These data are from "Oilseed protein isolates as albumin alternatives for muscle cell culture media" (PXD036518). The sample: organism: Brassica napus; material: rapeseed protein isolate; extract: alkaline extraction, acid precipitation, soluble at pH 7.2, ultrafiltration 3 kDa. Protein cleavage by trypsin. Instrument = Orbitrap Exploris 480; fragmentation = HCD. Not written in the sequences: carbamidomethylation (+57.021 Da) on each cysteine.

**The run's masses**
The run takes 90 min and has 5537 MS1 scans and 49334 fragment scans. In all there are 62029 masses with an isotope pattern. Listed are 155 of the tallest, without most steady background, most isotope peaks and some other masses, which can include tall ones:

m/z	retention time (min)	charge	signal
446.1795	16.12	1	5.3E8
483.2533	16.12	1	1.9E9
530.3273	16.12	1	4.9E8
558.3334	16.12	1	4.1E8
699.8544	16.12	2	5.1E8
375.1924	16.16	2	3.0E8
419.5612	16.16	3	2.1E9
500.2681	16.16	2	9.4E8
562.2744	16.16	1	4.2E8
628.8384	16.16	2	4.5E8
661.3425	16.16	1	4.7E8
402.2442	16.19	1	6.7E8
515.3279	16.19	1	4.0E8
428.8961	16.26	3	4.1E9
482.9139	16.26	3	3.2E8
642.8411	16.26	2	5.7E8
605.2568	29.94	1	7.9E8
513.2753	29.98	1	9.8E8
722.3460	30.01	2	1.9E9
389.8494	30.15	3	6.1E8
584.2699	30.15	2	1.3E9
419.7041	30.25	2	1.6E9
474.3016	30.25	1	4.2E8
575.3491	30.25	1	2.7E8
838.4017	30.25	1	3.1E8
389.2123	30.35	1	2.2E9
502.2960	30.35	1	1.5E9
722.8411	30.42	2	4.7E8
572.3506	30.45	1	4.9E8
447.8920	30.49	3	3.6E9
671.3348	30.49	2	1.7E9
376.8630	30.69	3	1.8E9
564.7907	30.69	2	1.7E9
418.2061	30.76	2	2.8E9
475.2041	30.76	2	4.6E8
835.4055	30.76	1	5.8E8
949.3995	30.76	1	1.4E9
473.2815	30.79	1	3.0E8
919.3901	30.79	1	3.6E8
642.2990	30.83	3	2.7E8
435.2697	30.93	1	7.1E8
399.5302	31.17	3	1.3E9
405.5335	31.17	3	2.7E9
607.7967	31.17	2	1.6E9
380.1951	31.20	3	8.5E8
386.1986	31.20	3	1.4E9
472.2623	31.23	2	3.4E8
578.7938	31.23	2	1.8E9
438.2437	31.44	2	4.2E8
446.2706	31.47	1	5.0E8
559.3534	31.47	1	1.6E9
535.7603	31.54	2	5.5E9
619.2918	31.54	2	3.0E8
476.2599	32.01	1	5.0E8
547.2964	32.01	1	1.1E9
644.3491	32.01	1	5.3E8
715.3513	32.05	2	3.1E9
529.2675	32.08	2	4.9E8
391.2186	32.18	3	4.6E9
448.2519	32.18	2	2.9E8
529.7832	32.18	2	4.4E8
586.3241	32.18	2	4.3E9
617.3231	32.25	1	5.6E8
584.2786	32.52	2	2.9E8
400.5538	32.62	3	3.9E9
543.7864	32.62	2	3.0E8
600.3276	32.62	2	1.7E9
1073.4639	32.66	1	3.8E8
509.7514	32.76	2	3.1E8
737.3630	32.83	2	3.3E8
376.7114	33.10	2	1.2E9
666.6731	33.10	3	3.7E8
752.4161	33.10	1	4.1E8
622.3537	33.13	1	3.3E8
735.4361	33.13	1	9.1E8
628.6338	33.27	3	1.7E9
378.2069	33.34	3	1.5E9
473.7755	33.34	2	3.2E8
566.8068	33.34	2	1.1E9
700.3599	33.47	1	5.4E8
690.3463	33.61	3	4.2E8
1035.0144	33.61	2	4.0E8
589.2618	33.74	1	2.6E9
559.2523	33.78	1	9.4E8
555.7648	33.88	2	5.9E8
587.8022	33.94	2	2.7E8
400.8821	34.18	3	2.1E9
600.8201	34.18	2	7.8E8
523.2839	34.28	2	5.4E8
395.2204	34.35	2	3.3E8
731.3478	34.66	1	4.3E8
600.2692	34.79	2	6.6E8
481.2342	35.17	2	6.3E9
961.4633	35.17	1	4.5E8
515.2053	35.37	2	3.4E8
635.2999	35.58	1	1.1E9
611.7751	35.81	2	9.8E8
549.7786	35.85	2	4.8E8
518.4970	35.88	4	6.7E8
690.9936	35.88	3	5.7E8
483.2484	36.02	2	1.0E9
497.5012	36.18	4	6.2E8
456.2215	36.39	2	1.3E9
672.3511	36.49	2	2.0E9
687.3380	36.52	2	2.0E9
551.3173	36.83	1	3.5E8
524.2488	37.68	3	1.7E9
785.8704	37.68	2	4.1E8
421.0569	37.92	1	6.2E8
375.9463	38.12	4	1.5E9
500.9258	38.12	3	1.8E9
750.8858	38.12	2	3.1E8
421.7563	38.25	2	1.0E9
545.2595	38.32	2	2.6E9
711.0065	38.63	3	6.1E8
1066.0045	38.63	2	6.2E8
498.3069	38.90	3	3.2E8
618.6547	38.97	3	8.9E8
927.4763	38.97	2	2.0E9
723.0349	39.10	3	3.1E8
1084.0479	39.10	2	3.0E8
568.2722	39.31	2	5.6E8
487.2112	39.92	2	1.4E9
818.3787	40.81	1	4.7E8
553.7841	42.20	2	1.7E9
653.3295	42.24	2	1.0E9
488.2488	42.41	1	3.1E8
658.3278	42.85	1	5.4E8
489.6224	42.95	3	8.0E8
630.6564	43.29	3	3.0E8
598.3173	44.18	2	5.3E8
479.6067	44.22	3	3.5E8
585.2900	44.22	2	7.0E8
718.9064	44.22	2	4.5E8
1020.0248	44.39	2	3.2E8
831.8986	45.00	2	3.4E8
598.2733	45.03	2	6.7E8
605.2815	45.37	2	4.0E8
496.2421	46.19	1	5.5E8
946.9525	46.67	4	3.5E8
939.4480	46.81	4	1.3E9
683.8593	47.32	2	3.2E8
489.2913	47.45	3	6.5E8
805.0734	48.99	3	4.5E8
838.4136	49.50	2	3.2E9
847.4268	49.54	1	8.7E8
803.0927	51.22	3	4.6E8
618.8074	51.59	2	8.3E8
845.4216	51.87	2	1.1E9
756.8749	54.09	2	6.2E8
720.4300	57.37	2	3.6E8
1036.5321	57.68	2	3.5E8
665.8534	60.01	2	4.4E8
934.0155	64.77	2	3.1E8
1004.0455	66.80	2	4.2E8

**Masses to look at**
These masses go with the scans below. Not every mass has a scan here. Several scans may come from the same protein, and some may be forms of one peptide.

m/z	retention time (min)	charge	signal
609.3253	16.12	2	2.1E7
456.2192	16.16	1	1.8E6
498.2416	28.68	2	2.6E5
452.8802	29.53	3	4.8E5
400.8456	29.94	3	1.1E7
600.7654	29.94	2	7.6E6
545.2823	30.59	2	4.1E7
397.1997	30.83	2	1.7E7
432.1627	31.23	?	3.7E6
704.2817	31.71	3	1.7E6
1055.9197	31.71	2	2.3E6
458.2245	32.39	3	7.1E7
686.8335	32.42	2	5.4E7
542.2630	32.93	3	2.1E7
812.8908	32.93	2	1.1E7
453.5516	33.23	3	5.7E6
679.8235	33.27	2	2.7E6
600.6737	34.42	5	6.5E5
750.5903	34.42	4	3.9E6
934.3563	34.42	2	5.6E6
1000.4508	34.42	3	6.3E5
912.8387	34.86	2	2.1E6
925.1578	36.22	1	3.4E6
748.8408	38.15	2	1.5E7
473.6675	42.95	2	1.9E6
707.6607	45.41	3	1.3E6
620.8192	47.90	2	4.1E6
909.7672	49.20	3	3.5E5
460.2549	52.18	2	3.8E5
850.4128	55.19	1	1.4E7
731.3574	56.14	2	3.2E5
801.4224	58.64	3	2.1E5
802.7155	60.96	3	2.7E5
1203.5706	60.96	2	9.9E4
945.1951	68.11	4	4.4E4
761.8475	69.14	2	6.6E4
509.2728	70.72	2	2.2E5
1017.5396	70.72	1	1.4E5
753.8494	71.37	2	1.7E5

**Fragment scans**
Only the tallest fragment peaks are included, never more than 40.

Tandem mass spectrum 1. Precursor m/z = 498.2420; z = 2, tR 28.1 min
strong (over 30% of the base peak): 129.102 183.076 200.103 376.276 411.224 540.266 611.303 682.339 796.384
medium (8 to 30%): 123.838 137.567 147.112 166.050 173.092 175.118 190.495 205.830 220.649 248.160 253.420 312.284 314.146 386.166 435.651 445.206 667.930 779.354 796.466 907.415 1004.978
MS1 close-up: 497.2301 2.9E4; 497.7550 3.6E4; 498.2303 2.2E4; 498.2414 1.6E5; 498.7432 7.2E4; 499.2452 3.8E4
Candidate: AQNAAEYTK
Reliability: 99%
Fragment assignments:
129.102: y1-H2O
147.112: y1
183.076: b2-NH3
200.103: b2
248.160: y2
314.146: b3
386.166: int(NAAE)
411.224: y3
540.266: y4
611.303: y5
682.339: y6
779.354: y7-NH3
796.384: y7
907.415: y8-NH3

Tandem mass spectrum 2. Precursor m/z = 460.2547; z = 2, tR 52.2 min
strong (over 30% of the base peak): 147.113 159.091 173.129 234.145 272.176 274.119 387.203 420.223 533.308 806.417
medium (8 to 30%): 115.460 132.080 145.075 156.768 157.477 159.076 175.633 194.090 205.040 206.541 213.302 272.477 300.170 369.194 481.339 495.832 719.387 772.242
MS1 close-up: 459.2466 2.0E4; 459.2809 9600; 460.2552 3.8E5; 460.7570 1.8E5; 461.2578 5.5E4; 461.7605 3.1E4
Candidate: ISWIWSK
Reliability: 99%
Fragment assignments:
147.113: y1
159.091: imm(W)
173.129: a2
234.145: y2
272.176: int(WI-CO)
274.119: int(SW)
300.170: int(WI)
369.194: b3-H2O
387.203: b3
420.223: y3
533.308: y4
719.387: y5
806.417: y6

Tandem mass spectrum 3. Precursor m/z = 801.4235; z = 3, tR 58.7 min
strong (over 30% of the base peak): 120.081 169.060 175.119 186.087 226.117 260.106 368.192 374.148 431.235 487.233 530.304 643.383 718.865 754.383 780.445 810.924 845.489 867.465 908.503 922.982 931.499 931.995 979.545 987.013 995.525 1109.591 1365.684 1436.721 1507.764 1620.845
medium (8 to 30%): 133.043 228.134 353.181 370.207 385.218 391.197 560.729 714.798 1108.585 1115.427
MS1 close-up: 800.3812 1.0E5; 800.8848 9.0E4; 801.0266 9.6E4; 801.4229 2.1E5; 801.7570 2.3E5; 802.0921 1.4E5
Candidate: GQGGIQQLLAAEQEAQHIVNAAR
Reliability: 99%
Fragment assignments:
169.060: b2-NH3
175.119: y1
186.087: b2
228.134: int(GGI)
370.207: int(IQQ)
431.235: y4
530.304: y5
643.383: y6
718.865: y13++
754.383: y14++
780.445: y7
810.924: y15++
867.465: y16++
908.503: y8
922.982: y17-NH3++
931.499: y17++
931.995: y17++ isotope
979.545: y9
987.013: y18-NH3++
995.525: y18++
1108.585: y10
1365.684: y12
1436.721: y13
1507.764: y14
1620.845: y15

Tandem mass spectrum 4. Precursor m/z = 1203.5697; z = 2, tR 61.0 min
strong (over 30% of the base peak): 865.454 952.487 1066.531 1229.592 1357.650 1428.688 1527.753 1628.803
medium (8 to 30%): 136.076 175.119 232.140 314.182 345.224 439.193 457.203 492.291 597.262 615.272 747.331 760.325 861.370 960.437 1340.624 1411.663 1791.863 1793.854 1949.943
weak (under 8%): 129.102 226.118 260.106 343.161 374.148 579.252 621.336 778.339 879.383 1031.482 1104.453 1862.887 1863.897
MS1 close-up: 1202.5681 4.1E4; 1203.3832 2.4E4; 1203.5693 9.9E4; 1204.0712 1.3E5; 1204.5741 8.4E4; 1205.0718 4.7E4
Candidate: GGVGADSAYTVAQYNSPFEFIGR
Reliability: 99%
Fragment assignments:
136.076: imm(Y)
175.119: y1
232.140: y2
343.161: int(VGAD)
345.224: y3
439.193: b6-H2O
457.203: b6
492.291: y4
597.262: b8-H2O
615.272: b8
621.336: y5
760.325: b9-H2O
778.339: b9
861.370: b10-H2O
865.454: y7
879.383: b10
952.487: y8
960.437: b11-H2O
1031.482: b12-H2O
1066.531: y9
1229.592: y10
1357.650: y11
1411.663: y12-NH3
1428.688: y12
1527.753: y13
1628.803: y14
1791.863: y15
1949.943: y17

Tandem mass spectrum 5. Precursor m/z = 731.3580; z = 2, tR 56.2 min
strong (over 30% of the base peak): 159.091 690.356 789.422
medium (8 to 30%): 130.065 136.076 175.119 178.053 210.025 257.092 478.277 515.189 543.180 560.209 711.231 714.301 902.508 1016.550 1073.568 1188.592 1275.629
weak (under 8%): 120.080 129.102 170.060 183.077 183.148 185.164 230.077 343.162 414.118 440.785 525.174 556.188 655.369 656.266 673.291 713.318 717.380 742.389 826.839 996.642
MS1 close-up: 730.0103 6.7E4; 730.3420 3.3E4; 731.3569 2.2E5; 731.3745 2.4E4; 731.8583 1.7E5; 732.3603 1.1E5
Candidate: WSDGNIVPDFVGR
Reliability: 99%
Fragment assignments:
120.080: imm(F)
159.091: imm(W)
175.119: y1
478.277: y4
543.180: b5-NH3
560.209: b5
656.266: b6-NH3
673.291: b6
690.356: y6
789.422: y7
902.508: y8
1016.550: y9
1073.568: y10
1188.592: y11
1275.629: y12

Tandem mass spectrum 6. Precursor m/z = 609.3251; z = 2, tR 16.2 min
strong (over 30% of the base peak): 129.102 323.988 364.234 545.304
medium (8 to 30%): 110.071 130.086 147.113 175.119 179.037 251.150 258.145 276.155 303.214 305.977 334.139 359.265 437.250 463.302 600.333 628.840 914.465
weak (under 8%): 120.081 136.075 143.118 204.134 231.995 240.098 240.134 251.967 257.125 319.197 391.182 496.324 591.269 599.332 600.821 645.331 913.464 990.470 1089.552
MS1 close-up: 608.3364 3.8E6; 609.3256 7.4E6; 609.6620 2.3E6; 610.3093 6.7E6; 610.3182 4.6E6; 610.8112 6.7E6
Candidate: KGETVVQGGTGGK
Reliability: 90%
Fragment assignments:
129.102: y1-H2O
130.086: y1-NH3
147.113: y1
204.134: y2
600.333: parent-H2O++
600.821: parent-NH3++
1089.552: y12

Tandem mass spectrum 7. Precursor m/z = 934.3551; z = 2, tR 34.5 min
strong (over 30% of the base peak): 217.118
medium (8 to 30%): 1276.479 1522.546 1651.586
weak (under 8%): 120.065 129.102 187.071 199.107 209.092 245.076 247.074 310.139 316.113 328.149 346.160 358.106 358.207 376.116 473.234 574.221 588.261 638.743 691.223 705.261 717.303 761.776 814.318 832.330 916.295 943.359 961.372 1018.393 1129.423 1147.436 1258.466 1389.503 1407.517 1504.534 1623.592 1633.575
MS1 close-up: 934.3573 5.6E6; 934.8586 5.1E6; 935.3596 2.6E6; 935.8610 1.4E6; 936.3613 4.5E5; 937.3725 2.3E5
Candidate: TGKADDEDEGEEMDEPT
Reliability: 99%
Fragment assignments:
120.065: y1
187.071: int(AD)
199.107: y2-H2O
217.118: y2
245.076: int(DE)
247.074: int(MD)
316.113: int(EGE)
328.149: y3-H2O
346.160: y3
358.106: int(EMD-H2O)
358.207: b4
376.116: int(EMD)
473.234: b5
574.221: b11++
588.261: b6
638.743: b12++
717.303: b7
761.776: b14++
814.318: b8-H2O
832.330: b8
943.359: b9-H2O
961.372: b9
1018.393: b10
1129.423: b11-H2O
1147.436: b11
1258.466: b12-H2O
1276.479: b12
1389.503: b13-H2O
1407.517: b13
1504.534: b14-H2O
1522.546: b14
1623.592: a15
1633.575: b15-H2O
1651.586: b15

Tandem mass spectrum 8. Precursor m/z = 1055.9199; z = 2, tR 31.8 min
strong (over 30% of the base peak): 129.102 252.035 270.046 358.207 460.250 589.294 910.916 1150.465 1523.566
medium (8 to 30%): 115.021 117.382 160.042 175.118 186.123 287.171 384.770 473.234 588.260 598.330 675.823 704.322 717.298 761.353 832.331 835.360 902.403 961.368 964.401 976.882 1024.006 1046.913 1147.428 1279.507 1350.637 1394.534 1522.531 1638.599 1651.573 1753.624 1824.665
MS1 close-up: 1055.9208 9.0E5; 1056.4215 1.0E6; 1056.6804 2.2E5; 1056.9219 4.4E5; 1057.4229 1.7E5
Against scan 7, the neutral mass is about 243.13 Da heavier. Recurring here: scan 7's b5, b6, b7, b8, b9, b11, b14 and b15. Moved by the same mass: that scan's y2 to 460.250 (y4 here), y3 to 589.294 (y5 here).
Candidate: TGKADDEDEGEEMDEPTSR
Reliability: 99%
Fragment assignments:
175.118: y1
186.123: int(GK)
287.171: b3
358.207: b4
460.250: y4
473.234: b5
588.260: b6
589.294: y5
704.322: y6
717.298: b7
832.331: b8
835.360: y7
961.368: b9
964.401: y8
976.882: y17++
1046.913: parent-H2O++
1147.428: b11
1150.465: y10
1279.507: y11
1394.534: y12
1522.531: b14
1523.566: y13
1638.599: y14
1651.573: b15
1753.624: y15
1824.665: y16

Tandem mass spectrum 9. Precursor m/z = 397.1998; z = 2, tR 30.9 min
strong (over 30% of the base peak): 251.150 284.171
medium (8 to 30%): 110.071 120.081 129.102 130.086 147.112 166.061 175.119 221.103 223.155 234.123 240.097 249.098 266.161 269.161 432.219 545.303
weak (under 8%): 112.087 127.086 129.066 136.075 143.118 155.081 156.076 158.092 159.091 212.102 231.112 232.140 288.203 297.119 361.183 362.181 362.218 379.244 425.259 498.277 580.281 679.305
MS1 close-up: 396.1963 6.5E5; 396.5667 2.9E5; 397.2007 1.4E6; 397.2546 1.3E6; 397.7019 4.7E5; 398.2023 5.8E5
Candidate: [Gln->pyro-Glu]-QHLAEGR
Reliability: 85%
Fragment assignments:
110.071: imm(H)
112.087: imm(R-NH3)
158.092: y1-NH3
175.119: y1
221.103: a2
232.140: y2
249.098: b2
361.183: y3
362.181: b3
432.219: y4
545.303: y5

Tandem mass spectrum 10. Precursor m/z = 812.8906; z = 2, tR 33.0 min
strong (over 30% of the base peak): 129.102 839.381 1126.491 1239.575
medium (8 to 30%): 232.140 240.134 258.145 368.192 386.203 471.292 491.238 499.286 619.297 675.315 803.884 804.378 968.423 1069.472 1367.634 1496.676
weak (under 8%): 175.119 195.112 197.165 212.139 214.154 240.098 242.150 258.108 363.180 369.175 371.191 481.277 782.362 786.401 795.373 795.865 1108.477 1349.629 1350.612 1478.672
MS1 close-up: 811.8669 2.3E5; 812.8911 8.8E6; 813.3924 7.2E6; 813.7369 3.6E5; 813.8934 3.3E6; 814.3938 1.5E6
Candidate: KEQLGTEGYQQMGR
Reliability: 99%
Fragment assignments:
175.119: y1
214.154: int(QL-CO)
232.140: y2
240.098: int(EQ-H2O)
240.134: b2-H2O
242.150: int(QL)
258.108: int(EQ)
258.145: b2
363.180: y3
368.192: b3-H2O
369.175: b3-NH3
371.191: int(EQL)
386.203: b3
471.292: a4
481.277: b4-H2O
491.238: y4
499.286: b4
619.297: y5
675.315: y12-H2O++
782.362: y6
786.401: b7
803.884: parent-H2O++
804.378: parent-NH3++
839.381: y7
968.423: y8
1069.472: y9
1108.477: y10-H2O
1126.491: y10
1239.575: y11
1349.629: y12-H2O
1350.612: y12-NH3
1367.634: y12
1478.672: y13-H2O
1496.676: y13

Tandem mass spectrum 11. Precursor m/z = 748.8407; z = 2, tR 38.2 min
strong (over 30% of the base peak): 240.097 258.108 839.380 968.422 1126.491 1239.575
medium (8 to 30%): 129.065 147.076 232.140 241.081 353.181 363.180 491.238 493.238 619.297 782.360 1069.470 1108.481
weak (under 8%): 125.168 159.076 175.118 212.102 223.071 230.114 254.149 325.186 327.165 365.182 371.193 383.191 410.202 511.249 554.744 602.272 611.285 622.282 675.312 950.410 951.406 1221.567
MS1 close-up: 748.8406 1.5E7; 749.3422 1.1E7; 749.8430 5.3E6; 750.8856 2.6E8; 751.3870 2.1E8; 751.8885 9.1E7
Compared with scan 10, the neutral mass is about 128.10 Da lighter. Shared peaks include scan 10's y4, y5, y6, y7, y8, y9, y10 and y11. Shifted by that mass: scan 10's b3 to 258.108 (b2 here), b4 to 371.193 (b3 here).
Candidate: EQLGTEGYQQMGR
Reliability: 99%
Fragment assignments:
159.076: int(GT)
175.118: y1
230.114: a2
232.140: y2
240.097: b2-H2O
241.081: b2-NH3
258.108: b2
353.181: b3-H2O
363.180: y3
371.193: b3
410.202: b4-H2O
491.238: y4
511.249: b5-H2O
554.744: y10-H2O++
602.272: y5-NH3
611.285: y11-H2O++
619.297: y5
675.312: y12-H2O++
782.360: y6
839.380: y7
950.410: y8-H2O
951.406: y8-H2O isotope
968.422: y8
1069.470: y9
1108.481: y10-H2O
1126.491: y10
1221.567: y11-H2O
1239.575: y11

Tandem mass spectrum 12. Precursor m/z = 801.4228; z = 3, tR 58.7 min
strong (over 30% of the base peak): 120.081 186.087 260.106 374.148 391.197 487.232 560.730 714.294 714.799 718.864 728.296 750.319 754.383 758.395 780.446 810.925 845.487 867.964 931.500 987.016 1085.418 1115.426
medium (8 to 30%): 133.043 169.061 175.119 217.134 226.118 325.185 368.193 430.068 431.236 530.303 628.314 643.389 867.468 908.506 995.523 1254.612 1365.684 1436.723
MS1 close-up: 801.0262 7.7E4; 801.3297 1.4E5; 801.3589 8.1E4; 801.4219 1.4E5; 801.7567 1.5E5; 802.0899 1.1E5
The same precursor as scan 3 and at about the same time. Recurring here: scan 3's y12, y13, y13++, y14++, y15++, y16++, y17++ and y18++.
Candidate: GQGGIQQLLAAEQEAQHIVNAAR
Reliability: 99%
Fragment assignments:
169.061: b2-NH3
175.119: y1
186.087: b2
431.236: y4
530.303: y5
643.389: y6
718.864: y13++
754.383: y14++
780.446: y7
810.925: y15++
867.468: y16++
867.964: y16++ isotope
908.506: y8
931.500: y17++
987.016: y18-NH3++
995.523: y18++
1365.684: y12
1436.723: y13

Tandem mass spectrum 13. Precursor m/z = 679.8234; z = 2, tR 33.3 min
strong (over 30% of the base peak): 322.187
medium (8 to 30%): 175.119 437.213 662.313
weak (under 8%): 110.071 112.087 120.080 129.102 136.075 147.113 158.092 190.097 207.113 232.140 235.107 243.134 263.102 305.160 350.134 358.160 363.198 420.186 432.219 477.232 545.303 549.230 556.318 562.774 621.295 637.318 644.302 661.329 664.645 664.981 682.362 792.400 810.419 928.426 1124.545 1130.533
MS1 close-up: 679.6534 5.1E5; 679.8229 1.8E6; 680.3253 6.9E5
Relative to scan 9, this peptide measures about 565.25 Da heavier. The peaks in common include scan 9's y1, y2, y4 and y5.
Candidate: SFDAQQHLAEGR
Reliability: 99%
Fragment assignments:
110.071: imm(H)
112.087: imm(R-NH3)
120.080: imm(F)
158.092: y1-NH3
175.119: y1
207.113: a2
232.140: y2
235.107: b2
322.187: int(HLA)
350.134: b3
432.219: y4
545.303: y5
549.230: b5
562.774: y10++
682.362: y6
810.419: y7
1124.545: y10

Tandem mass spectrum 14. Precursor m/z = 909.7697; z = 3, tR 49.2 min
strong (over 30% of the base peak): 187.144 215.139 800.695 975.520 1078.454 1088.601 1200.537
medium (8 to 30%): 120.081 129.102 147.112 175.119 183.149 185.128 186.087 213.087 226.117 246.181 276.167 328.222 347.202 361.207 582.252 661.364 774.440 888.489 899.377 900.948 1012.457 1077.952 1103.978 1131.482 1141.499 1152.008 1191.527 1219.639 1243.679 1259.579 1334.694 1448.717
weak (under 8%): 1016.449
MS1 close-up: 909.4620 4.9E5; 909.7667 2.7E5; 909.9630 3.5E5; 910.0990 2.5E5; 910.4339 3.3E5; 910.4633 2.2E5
Candidate: TLLPPNEETSSGIEKDEYSFEDVK
Reliability: 90%
Fragment assignments:
120.081: imm(F)
129.102: y1-H2O
147.112: y1
187.144: a2
215.139: b2
246.181: y2
328.222: b3
361.207: y3
800.695: y21+++
1016.449: y8
1131.482: y9
1152.008: y20++
1191.527: y21-H2O++
1200.537: y21++
1259.579: y10

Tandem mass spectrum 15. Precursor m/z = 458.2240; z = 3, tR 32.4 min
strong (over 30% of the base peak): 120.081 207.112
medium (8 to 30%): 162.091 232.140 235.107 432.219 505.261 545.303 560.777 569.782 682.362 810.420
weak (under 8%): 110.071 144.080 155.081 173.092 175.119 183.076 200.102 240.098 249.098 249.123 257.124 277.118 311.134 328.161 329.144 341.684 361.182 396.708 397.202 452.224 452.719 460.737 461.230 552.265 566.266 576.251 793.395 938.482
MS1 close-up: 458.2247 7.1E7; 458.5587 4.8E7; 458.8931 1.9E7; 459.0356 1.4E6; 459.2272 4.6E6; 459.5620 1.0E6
Against scan 9, this peptide measures about 579.27 Da heavier. The peaks in common include that scan's y1, y2, y3, y4 and y5.
Candidate: SFEAQQHLAEGR
Reliability: 99%
Fragment assignments:
110.071: imm(H)
120.081: imm(F)
175.119: y1
200.102: int(AQ)
207.112: a2
232.140: y2
235.107: b2
249.123: int(FE-CO)
257.124: int(QQ)
277.118: int(FE)
311.134: int(EAQ-H2O)
328.161: int(AQQ)
329.144: int(EAQ)
341.684: y6++
361.182: y3
396.708: y7-H2O++
397.202: y7-NH3++
432.219: y4
452.224: parent-H2O+++
460.737: y8-H2O++
461.230: y8-NH3++
505.261: y9++
545.303: y5
560.777: y10-H2O++
569.782: y10++
682.362: y6
793.395: y7-NH3
810.420: y7
938.482: y8

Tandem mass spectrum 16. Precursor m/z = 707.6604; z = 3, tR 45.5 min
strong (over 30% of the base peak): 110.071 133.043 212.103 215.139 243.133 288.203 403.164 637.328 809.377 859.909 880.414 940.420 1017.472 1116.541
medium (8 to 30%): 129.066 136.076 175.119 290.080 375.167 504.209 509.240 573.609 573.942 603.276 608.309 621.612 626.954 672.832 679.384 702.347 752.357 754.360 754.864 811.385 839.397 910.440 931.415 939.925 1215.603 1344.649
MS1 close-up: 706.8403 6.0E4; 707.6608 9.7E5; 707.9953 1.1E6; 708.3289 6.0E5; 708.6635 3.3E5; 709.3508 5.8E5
Candidate: IECPNYEVVHAGN[Deamidated]GYEIR
Reliability: 99%
Fragment assignments:
110.071: imm(H)
129.066: int(AG)
133.043: imm(C(cam))
136.076: imm(Y)
175.119: y1
212.103: int(PN)
215.139: a2
243.133: b2
288.203: y2
290.080: int(EC)
375.167: a3
403.164: b3
504.209: int(PNYE)
509.240: y9++
573.609: y15+++
573.942: y15+++ isotope
603.276: int(PNYEV)
608.309: y11++
626.954: y16+++
637.328: y5
672.832: y12++
702.347: int(PNYEVV)
752.357: y6
754.360: y13++
754.864: y13++ isotope
809.377: y7
811.385: y14++
859.909: y15++
880.414: y8
931.415: y16-NH3++
939.925: y16++
940.420: y16++ isotope
1017.472: y9
1116.541: y10
1215.603: y11
1344.649: y12

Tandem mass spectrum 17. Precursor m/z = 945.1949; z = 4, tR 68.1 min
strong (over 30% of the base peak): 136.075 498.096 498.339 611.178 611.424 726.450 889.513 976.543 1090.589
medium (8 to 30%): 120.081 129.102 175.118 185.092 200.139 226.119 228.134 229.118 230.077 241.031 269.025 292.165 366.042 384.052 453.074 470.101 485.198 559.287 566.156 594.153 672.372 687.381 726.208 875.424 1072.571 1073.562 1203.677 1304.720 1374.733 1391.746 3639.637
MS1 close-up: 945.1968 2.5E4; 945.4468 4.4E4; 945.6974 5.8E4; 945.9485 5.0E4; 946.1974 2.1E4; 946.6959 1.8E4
Candidate: unidentified

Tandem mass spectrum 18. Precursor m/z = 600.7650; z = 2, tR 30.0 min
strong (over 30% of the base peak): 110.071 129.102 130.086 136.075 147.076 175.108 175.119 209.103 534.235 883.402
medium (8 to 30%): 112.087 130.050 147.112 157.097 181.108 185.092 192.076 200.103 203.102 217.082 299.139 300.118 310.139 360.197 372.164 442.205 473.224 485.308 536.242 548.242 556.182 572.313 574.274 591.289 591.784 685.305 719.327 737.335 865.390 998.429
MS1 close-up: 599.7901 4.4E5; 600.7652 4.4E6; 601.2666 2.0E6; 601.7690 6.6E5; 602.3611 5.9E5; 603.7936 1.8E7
Candidate: TTDPTHHTYQ
Reliability: 99%
Fragment assignments:
110.071: imm(H)
130.050: y1-NH3
136.075: imm(Y)
147.076: y1
175.108: a2
185.092: b2-H2O
203.102: b2
217.082: int(TD)
300.118: b3-H2O
310.139: y2
442.205: y7++
473.224: int(PTHH)
548.242: y4
574.274: int(PTHHT)
685.305: y5
737.335: int(PTHHTY)
865.390: y7-H2O
883.402: y7
998.429: y8

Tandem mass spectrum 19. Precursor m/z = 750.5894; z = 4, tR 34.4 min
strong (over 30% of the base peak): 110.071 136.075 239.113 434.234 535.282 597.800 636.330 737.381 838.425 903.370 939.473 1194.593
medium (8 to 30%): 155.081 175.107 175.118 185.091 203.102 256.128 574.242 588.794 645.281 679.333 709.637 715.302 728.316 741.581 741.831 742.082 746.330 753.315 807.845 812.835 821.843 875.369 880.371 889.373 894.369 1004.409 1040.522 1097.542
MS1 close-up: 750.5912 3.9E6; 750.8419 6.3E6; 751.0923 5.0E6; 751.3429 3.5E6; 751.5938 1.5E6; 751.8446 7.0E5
Candidate: HTFGMATEEEDKEHYPGTTTTTTGTTR
Reliability: 99%
Fragment assignments:
110.071: imm(H)
136.075: imm(Y)
155.081: int(PG)
175.107: int(TT-CO)
175.118: y1
185.091: int(TT-H2O)
203.102: int(TT)
239.113: b2
256.128: int(PGT)
434.234: y4
535.282: y5
574.242: b5
588.794: y12-H2O++
597.800: y12++
636.330: y6
645.281: b6
679.333: y13++
728.316: b7-H2O
737.381: y7
746.330: b7
753.315: b13++
812.835: b14-H2O++
821.843: b14++
838.425: y8
875.369: b8
894.369: b15-H2O++
903.370: b15++
939.473: y9
1004.409: b9
1040.522: y10
1097.542: y11
1194.593: y12

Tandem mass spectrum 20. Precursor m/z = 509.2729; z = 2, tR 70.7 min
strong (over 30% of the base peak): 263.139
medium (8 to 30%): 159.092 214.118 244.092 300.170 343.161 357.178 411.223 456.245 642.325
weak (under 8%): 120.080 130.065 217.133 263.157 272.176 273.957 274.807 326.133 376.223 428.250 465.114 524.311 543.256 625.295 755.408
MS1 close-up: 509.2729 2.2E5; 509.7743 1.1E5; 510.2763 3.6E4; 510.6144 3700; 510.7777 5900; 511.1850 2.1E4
Candidate: VNEIWLPF
Reliability: 99%
Fragment assignments:
120.080: imm(F)
159.092: imm(W)
214.118: b2
244.092: int(NE)
263.139: y2
272.176: int(IW-CO)
300.170: int(IW)
326.133: b3-NH3
343.161: b3
357.178: int(NEI)
376.223: y3
428.250: a4
456.245: b4
543.256: int(NEIW)
625.295: b5-NH3
642.325: b5
755.408: b6

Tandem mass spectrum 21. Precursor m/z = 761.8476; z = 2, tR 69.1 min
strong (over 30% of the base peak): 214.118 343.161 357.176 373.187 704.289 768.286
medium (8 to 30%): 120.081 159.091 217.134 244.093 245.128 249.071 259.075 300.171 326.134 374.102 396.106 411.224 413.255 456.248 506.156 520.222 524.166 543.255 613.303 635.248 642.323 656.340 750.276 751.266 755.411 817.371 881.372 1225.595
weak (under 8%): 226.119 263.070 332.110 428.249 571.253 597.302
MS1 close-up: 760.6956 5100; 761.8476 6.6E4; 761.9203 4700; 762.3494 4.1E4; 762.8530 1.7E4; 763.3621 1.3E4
Against scan 20, this peptide measures about 505.15 Da heavier. Shared peaks include scan 20's b2, b3, b4, b5 and b6. Shifted by that mass: scan 20's y2 to 768.286 (y6 here), y3 to 881.372 (y7 here).
Candidate: VNEIWLPFQM[Oxidation]DD
Reliability: 99%
Fragment assignments:
120.081: imm(F)
159.091: imm(W)
214.118: b2
217.134: int(PF-CO)
244.093: int(NE)
245.128: int(PF)
249.071: y2
263.070: int(M[Oxidation]D)
300.171: int(IW)
326.134: b3-NH3
332.110: y3-CH4SO
343.161: b3
357.176: int(NEI)
373.187: int(PFQ)
396.106: y3
413.255: int(IWL)
428.249: a4
456.248: b4
506.156: y4-H2O
520.222: int(PFQM[Oxidation])
524.166: y4
543.255: int(NEIW)
635.248: int(PFQM[Oxidation]D)
642.323: b5
704.289: y6-CH4SO
750.276: y6-H2O
751.266: y6-NH3
755.411: b6
768.286: y6
817.371: y7-CH4SO
881.372: y7

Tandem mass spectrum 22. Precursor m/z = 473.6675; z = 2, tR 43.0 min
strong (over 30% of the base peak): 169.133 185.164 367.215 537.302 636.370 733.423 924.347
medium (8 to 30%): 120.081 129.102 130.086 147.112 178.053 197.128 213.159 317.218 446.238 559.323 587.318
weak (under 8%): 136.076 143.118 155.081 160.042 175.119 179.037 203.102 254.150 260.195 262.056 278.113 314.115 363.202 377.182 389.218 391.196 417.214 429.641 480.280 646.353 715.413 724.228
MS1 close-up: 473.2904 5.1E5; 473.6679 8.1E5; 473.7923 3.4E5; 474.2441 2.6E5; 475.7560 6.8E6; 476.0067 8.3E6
Candidate: unknown
Some peaks fit a peptide that may have been co-isolated: LVPVGYGIK/2 at m/z 473.29, with y1 147.112, b2 213.159, y2 260.195, y3 317.218, y4 480.280, y5 537.302, y6 636.370, y7 733.423

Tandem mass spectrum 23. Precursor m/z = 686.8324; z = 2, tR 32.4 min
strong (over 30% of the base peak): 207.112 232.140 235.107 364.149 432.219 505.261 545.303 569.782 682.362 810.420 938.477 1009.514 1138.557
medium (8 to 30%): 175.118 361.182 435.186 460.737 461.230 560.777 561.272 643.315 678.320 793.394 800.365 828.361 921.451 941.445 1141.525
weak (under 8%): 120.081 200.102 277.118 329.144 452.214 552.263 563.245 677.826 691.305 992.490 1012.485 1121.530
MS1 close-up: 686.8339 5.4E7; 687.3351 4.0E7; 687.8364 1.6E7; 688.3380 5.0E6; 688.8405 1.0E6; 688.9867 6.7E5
The same neutral mass as scan 15, in a different charge state and at about the same time. Recurring here: that scan's y3, y4, y5, y6, y7, y8, y9++ and y10++.
Candidate: SFEAQQHLAEGR
Reliability: 99%
Fragment assignments:
120.081: imm(F)
175.118: y1
200.102: int(AQ)
207.112: a2
232.140: y2
235.107: b2
277.118: int(FE)
329.144: int(EAQ)
361.182: y3
364.149: b3
432.219: y4
435.186: b4
460.737: y8-H2O++
461.230: y8-NH3++
505.261: y9++
545.303: y5
560.777: y10-H2O++
561.272: y10-NH3++
563.245: b5
569.782: y10++
643.315: y11++
677.826: parent-H2O++
678.320: parent-NH3++
682.362: y6
691.305: b6
793.394: y7-NH3
800.365: a7
810.420: y7
828.361: b7
921.451: y8-NH3
938.477: y8
941.445: b8
992.490: y9-NH3
1009.514: y9
1012.485: b9
1121.530: y10-NH3
1138.557: y10
1141.525: b10

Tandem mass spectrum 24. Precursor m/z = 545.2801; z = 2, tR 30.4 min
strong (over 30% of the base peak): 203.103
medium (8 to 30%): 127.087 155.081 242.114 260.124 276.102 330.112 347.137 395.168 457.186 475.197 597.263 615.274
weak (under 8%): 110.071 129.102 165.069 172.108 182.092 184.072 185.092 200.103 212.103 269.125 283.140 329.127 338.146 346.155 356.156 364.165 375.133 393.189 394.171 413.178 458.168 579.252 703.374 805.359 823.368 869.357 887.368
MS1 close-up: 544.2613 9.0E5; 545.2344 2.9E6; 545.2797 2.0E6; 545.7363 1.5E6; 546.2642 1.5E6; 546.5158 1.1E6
Candidate: GETVVQGGTGGK
Reliability: 60%
Fragment assignments:
129.102: y1-H2O
260.124: a3
703.374: y8

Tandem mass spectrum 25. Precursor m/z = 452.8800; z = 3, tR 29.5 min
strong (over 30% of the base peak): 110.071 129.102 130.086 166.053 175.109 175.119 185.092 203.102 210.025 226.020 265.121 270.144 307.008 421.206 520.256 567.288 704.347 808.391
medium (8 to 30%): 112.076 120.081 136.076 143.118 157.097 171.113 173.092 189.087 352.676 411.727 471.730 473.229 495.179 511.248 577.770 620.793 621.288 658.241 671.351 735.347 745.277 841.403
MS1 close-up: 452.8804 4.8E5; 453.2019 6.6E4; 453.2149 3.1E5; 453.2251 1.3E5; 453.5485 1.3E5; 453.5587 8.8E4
Compared with scan 18, the neutral mass is about 156.10 Da heavier. Recurring here: that scan's b2. Shifted by that mass, divided by the ion's charge: scan 18's y4 to 704.347 (y5 here), y5 to 841.403 (y6 here), y7++ to 520.256 (y8++ here).
Candidate: TTDPTHHTYQR
Reliability: 99%
Fragment assignments:
110.071: imm(H)
136.076: imm(Y)
175.109: a2
175.119: y1
185.092: b2-H2O
203.102: b2
352.676: y5++
421.206: y6++
471.730: y7++
511.248: y8-H2O++
520.256: y8++
567.288: y4
577.770: y9++
704.347: y5
841.403: y6

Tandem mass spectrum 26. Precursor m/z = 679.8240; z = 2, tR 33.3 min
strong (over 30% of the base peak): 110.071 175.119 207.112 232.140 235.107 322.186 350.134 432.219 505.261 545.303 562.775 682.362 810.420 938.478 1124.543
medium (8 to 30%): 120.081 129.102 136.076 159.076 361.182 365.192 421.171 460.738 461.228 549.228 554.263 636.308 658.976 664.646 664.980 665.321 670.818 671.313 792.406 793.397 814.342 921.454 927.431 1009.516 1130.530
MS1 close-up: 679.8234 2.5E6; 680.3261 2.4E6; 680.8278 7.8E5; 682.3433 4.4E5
The same precursor as scan 13 and at about the same time. The peaks in common include that scan's y1, y2, y4, y5, y6, y7, y10 and y10++.
Candidate: SFDAQQHLAEGR
Reliability: 99%
Fragment assignments:
110.071: imm(H)
120.081: imm(F)
175.119: y1
207.112: a2
232.140: y2
235.107: b2
322.186: int(HLA)
350.134: b3
361.182: y3
421.171: b4
432.219: y4
460.738: y8-H2O++
461.228: y8-NH3++
505.261: y9++
545.303: y5
549.228: b5
554.263: y10-NH3++
562.775: y10++
636.308: y11++
670.818: parent-H2O++
671.313: parent-NH3++
682.362: y6
792.406: y7-H2O
793.397: y7-NH3
810.420: y7
814.342: b7
921.454: y8-NH3
927.431: b8
938.478: y8
1009.516: y9
1124.543: y10

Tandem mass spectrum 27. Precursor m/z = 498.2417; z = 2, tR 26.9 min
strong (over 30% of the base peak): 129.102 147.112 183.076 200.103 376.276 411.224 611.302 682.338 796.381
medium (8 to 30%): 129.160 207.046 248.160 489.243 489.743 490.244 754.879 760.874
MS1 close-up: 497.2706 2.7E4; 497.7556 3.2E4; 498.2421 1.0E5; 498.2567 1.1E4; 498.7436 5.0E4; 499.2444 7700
The same precursor as scan 1. Shared peaks include scan 1's b2, y1, y2, y3, y5, y6 and y7.
Candidate: AQNAAEYTK
Reliability: 99%
Fragment assignments:
129.102: y1-H2O
147.112: y1
183.076: b2-NH3
200.103: b2
248.160: y2
411.224: y3
611.302: y5
682.338: y6
796.381: y7

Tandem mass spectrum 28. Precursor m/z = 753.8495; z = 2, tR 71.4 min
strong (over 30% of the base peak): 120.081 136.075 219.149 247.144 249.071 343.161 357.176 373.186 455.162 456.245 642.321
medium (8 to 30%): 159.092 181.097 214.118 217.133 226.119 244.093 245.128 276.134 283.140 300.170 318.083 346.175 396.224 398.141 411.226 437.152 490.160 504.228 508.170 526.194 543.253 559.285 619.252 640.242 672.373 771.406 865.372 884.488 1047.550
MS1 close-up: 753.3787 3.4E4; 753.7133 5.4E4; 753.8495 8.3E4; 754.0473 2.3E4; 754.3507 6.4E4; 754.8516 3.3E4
Relative to scan 21, this peptide measures about 16.00 Da lighter. The peaks in common include scan 21's b2, b3, b4, b5 and y2. Moved by the same mass: that scan's y4 to 508.170, y7 to 865.372.
Candidate: VNEIWLPFQMDD
Reliability: 99%
Fragment assignments:
120.081: imm(F)
159.092: imm(W)
214.118: b2
249.071: y2
343.161: b3
357.176: int(NEI)
373.186: int(PFQ)
456.245: b4
490.160: y4-H2O
504.228: int(PFQM)
508.170: y4
543.253: int(NEIW)
619.252: int(PFQMD)
642.321: b5
865.372: y7

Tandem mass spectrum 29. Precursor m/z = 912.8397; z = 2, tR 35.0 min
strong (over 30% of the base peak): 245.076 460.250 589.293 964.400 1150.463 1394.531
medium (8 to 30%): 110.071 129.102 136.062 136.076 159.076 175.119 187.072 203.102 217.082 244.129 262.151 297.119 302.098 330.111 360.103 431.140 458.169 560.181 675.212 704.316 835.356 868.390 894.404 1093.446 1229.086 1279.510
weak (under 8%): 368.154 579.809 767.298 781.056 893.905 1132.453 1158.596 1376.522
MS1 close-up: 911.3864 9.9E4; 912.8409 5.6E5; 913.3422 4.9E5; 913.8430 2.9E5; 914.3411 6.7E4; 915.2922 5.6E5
Compared with scan 8, the neutral mass is about 286.16 Da lighter. The peaks in common include that scan's y4, y5, y6, y7, y8, y10, y11 and y12. Shifted by that mass: scan 8's b5 to 187.072 (b2 here), b6 to 302.098 (b3 here), b7 to 431.140 (b4 here), b9 to 675.212 (b6 here).
Candidate: ADDEDEGEEMDEPTSR
Reliability: 99%
Fragment assignments:
159.076: a2
175.119: y1
187.072: b2
217.082: int(DE-CO)
245.076: int(DE)
262.151: y2
302.098: b3
360.103: int(DDE)
431.140: b4
460.250: y4
589.293: y5
675.212: b6
704.316: y6
835.356: y7
964.400: y8
1093.446: y9
1132.453: y10-H2O
1150.463: y10
1279.510: y11
1376.522: y12-H2O
1394.531: y12

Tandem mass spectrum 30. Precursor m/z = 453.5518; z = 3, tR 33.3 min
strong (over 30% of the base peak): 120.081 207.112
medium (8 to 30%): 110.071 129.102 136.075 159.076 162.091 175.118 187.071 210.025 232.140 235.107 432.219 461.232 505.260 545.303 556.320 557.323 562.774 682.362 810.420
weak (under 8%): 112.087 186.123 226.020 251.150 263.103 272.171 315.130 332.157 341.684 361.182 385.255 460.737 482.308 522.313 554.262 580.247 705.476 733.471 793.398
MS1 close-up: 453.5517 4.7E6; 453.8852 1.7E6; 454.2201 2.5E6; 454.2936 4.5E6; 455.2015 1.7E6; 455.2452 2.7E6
The same neutral mass as scan 26, in a different charge state and at about the same time. Recurring here: that scan's y2, y3, y4, y5, y6, y7, y9++ and y10++.
Candidate: SFDAQQHLAEGR
Reliability: 99%
Fragment assignments:
110.071: imm(H)
112.087: imm(R-NH3)
120.081: imm(F)
159.076: int(DA-CO)
175.118: y1
187.071: int(DA)
207.112: a2
232.140: y2
235.107: b2
251.150: int(HL)
263.103: int(FD)
315.130: int(DAQ)
341.684: y6++
361.182: y3
432.219: y4
460.737: y8-H2O++
461.232: y8-NH3++
505.260: y9++
545.303: y5
554.262: y10-NH3++
562.774: y10++
682.362: y6
793.398: y7-NH3
810.420: y7

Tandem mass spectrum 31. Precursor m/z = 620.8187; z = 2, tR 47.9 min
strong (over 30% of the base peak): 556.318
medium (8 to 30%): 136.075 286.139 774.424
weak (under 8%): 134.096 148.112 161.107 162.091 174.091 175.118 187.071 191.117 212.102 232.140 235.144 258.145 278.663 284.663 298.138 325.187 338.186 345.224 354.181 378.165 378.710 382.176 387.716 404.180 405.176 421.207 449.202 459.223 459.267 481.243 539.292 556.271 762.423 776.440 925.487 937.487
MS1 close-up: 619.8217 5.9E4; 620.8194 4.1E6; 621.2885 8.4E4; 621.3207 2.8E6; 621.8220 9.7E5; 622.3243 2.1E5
Candidate: no reliable match

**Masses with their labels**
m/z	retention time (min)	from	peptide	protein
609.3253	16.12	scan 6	KGETVVQGGTGGK	BnaA03g18930D protein (A0A078F7I8)
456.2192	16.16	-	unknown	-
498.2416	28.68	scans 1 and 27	AQNAAEYTK	hypothetical protein (A0A078GUE0) (or a close relative)
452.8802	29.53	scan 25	TTDPTHHTYQR	hypothetical protein (A0A078GUE0)
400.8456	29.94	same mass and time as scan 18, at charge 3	TTDPTHHTYQ	hypothetical protein (A0A078GUE0)
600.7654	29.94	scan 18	TTDPTHHTYQ	hypothetical protein (A0A078GUE0)
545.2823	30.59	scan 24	GETVVQGGTGGK (uncertain)	BnaA03g18930D protein (A0A078F7I8), if the peptide is right
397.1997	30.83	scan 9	[Gln->pyro-Glu]-QHLAEGR	BnaA03g18930D protein (A0A078F7I8) (or a close relative)
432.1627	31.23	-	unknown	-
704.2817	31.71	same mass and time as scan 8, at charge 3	TGKADDEDEGEEMDEPTSR	BnaA03g18930D protein (A0A078F7I8)
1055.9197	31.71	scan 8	TGKADDEDEGEEMDEPTSR	BnaA03g18930D protein (A0A078F7I8)
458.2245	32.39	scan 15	SFEAQQHLAEGR	BnaA03g18930D protein (A0A078F7I8)
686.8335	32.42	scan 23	SFEAQQHLAEGR	BnaA03g18930D protein (A0A078F7I8)
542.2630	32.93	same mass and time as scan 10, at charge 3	KEQLGTEGYQQMGR	BnaA03g18930D protein (A0A078F7I8)
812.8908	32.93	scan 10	KEQLGTEGYQQMGR	BnaA03g18930D protein (A0A078F7I8)
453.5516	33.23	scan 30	SFDAQQHLAEGR	a variant or close relative of BnaA03g18930D protein (A0A078F7I8)
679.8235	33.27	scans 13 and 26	SFDAQQHLAEGR	a variant or close relative of BnaA03g18930D protein (A0A078F7I8)
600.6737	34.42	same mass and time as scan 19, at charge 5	HTFGMATEEEDKEHYPGTTTTTTGTTR	a variant or close relative of hypothetical protein (A0A078GUE0)
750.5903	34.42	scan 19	HTFGMATEEEDKEHYPGTTTTTTGTTR	a variant or close relative of hypothetical protein (A0A078GUE0)
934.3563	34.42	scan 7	TGKADDEDEGEEMDEPT	BnaA03g18930D protein (A0A078F7I8)
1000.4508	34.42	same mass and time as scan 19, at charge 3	HTFGMATEEEDKEHYPGTTTTTTGTTR	a variant or close relative of hypothetical protein (A0A078GUE0)
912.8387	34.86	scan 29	ADDEDEGEEMDEPTSR	BnaA03g18930D protein (A0A078F7I8)
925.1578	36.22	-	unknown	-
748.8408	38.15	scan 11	EQLGTEGYQQMGR	BnaA03g18930D protein (A0A078F7I8)
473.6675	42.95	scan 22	unknown	-
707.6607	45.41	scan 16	IECPNYEVVHAGN[Deamidated]GYEIR	BnaA06g38400D protein (A0A078JEK3)
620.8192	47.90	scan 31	unknown	-
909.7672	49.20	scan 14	TLLPPNEETSSGIEKDEYSFEDVK	Uncharacterized protein (A0ABQ8AX56)
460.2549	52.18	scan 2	ISWIWSK	Uncharacterized protein (A0ABQ8AX56)
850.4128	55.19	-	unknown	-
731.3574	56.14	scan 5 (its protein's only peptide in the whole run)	WSDGNIVPDFVGR	a variant or close relative of BnaC01g37130D protein (A0A078H3M0) (rests on one peptide)
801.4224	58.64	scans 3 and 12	GQGGIQQLLAAEQEAQHIVNAAR	V-type proton ATPase subunit G (A0ABQ8AE30)
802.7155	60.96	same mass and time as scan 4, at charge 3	GGVGADSAYTVAQYNSPFEFIGR	BnaA06g38400D protein (A0A078JEK3)
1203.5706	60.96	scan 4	GGVGADSAYTVAQYNSPFEFIGR	BnaA06g38400D protein (A0A078JEK3)
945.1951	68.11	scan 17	unknown	-
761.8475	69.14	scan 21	VNEIWLPFQM[Oxidation]DD	BnaA06g38400D protein (A0A078JEK3)
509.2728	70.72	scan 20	VNEIWLPF	BnaA06g38400D protein (A0A078JEK3)
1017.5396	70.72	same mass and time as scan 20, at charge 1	VNEIWLPF	BnaA06g38400D protein (A0A078JEK3)
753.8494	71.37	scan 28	VNEIWLPFQMDD	BnaA06g38400D protein (A0A078JEK3)

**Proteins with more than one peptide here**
- Scans 1, 18, 19, 25 and 27: 4 peptides of hypothetical protein (BnaC05g37670D, A0A078GUE0) or of its close relatives.
- Scans 2 and 14: 2 peptides of Uncharacterized protein (HID58_046647, A0ABQ8AX56). These scans cover residues 35-41 and 96-119 of its 334 residues.
- Scans 4, 16, 20, 21 and 28: 4 peptides of BnaA06g38400D protein (BnaA06g38400D, A0A078JEK3). These scans cover residues 44-61 and 197-231 of its 231 residues.
- Scans 6, 7, 8, 9, 10, 11, 13, 15, 23, 26, 29 and 30: 9 peptides of BnaA03g18930D protein (BnaA03g18930D, A0A078F7I8) or of its close relatives. Scan 24 may belong here too.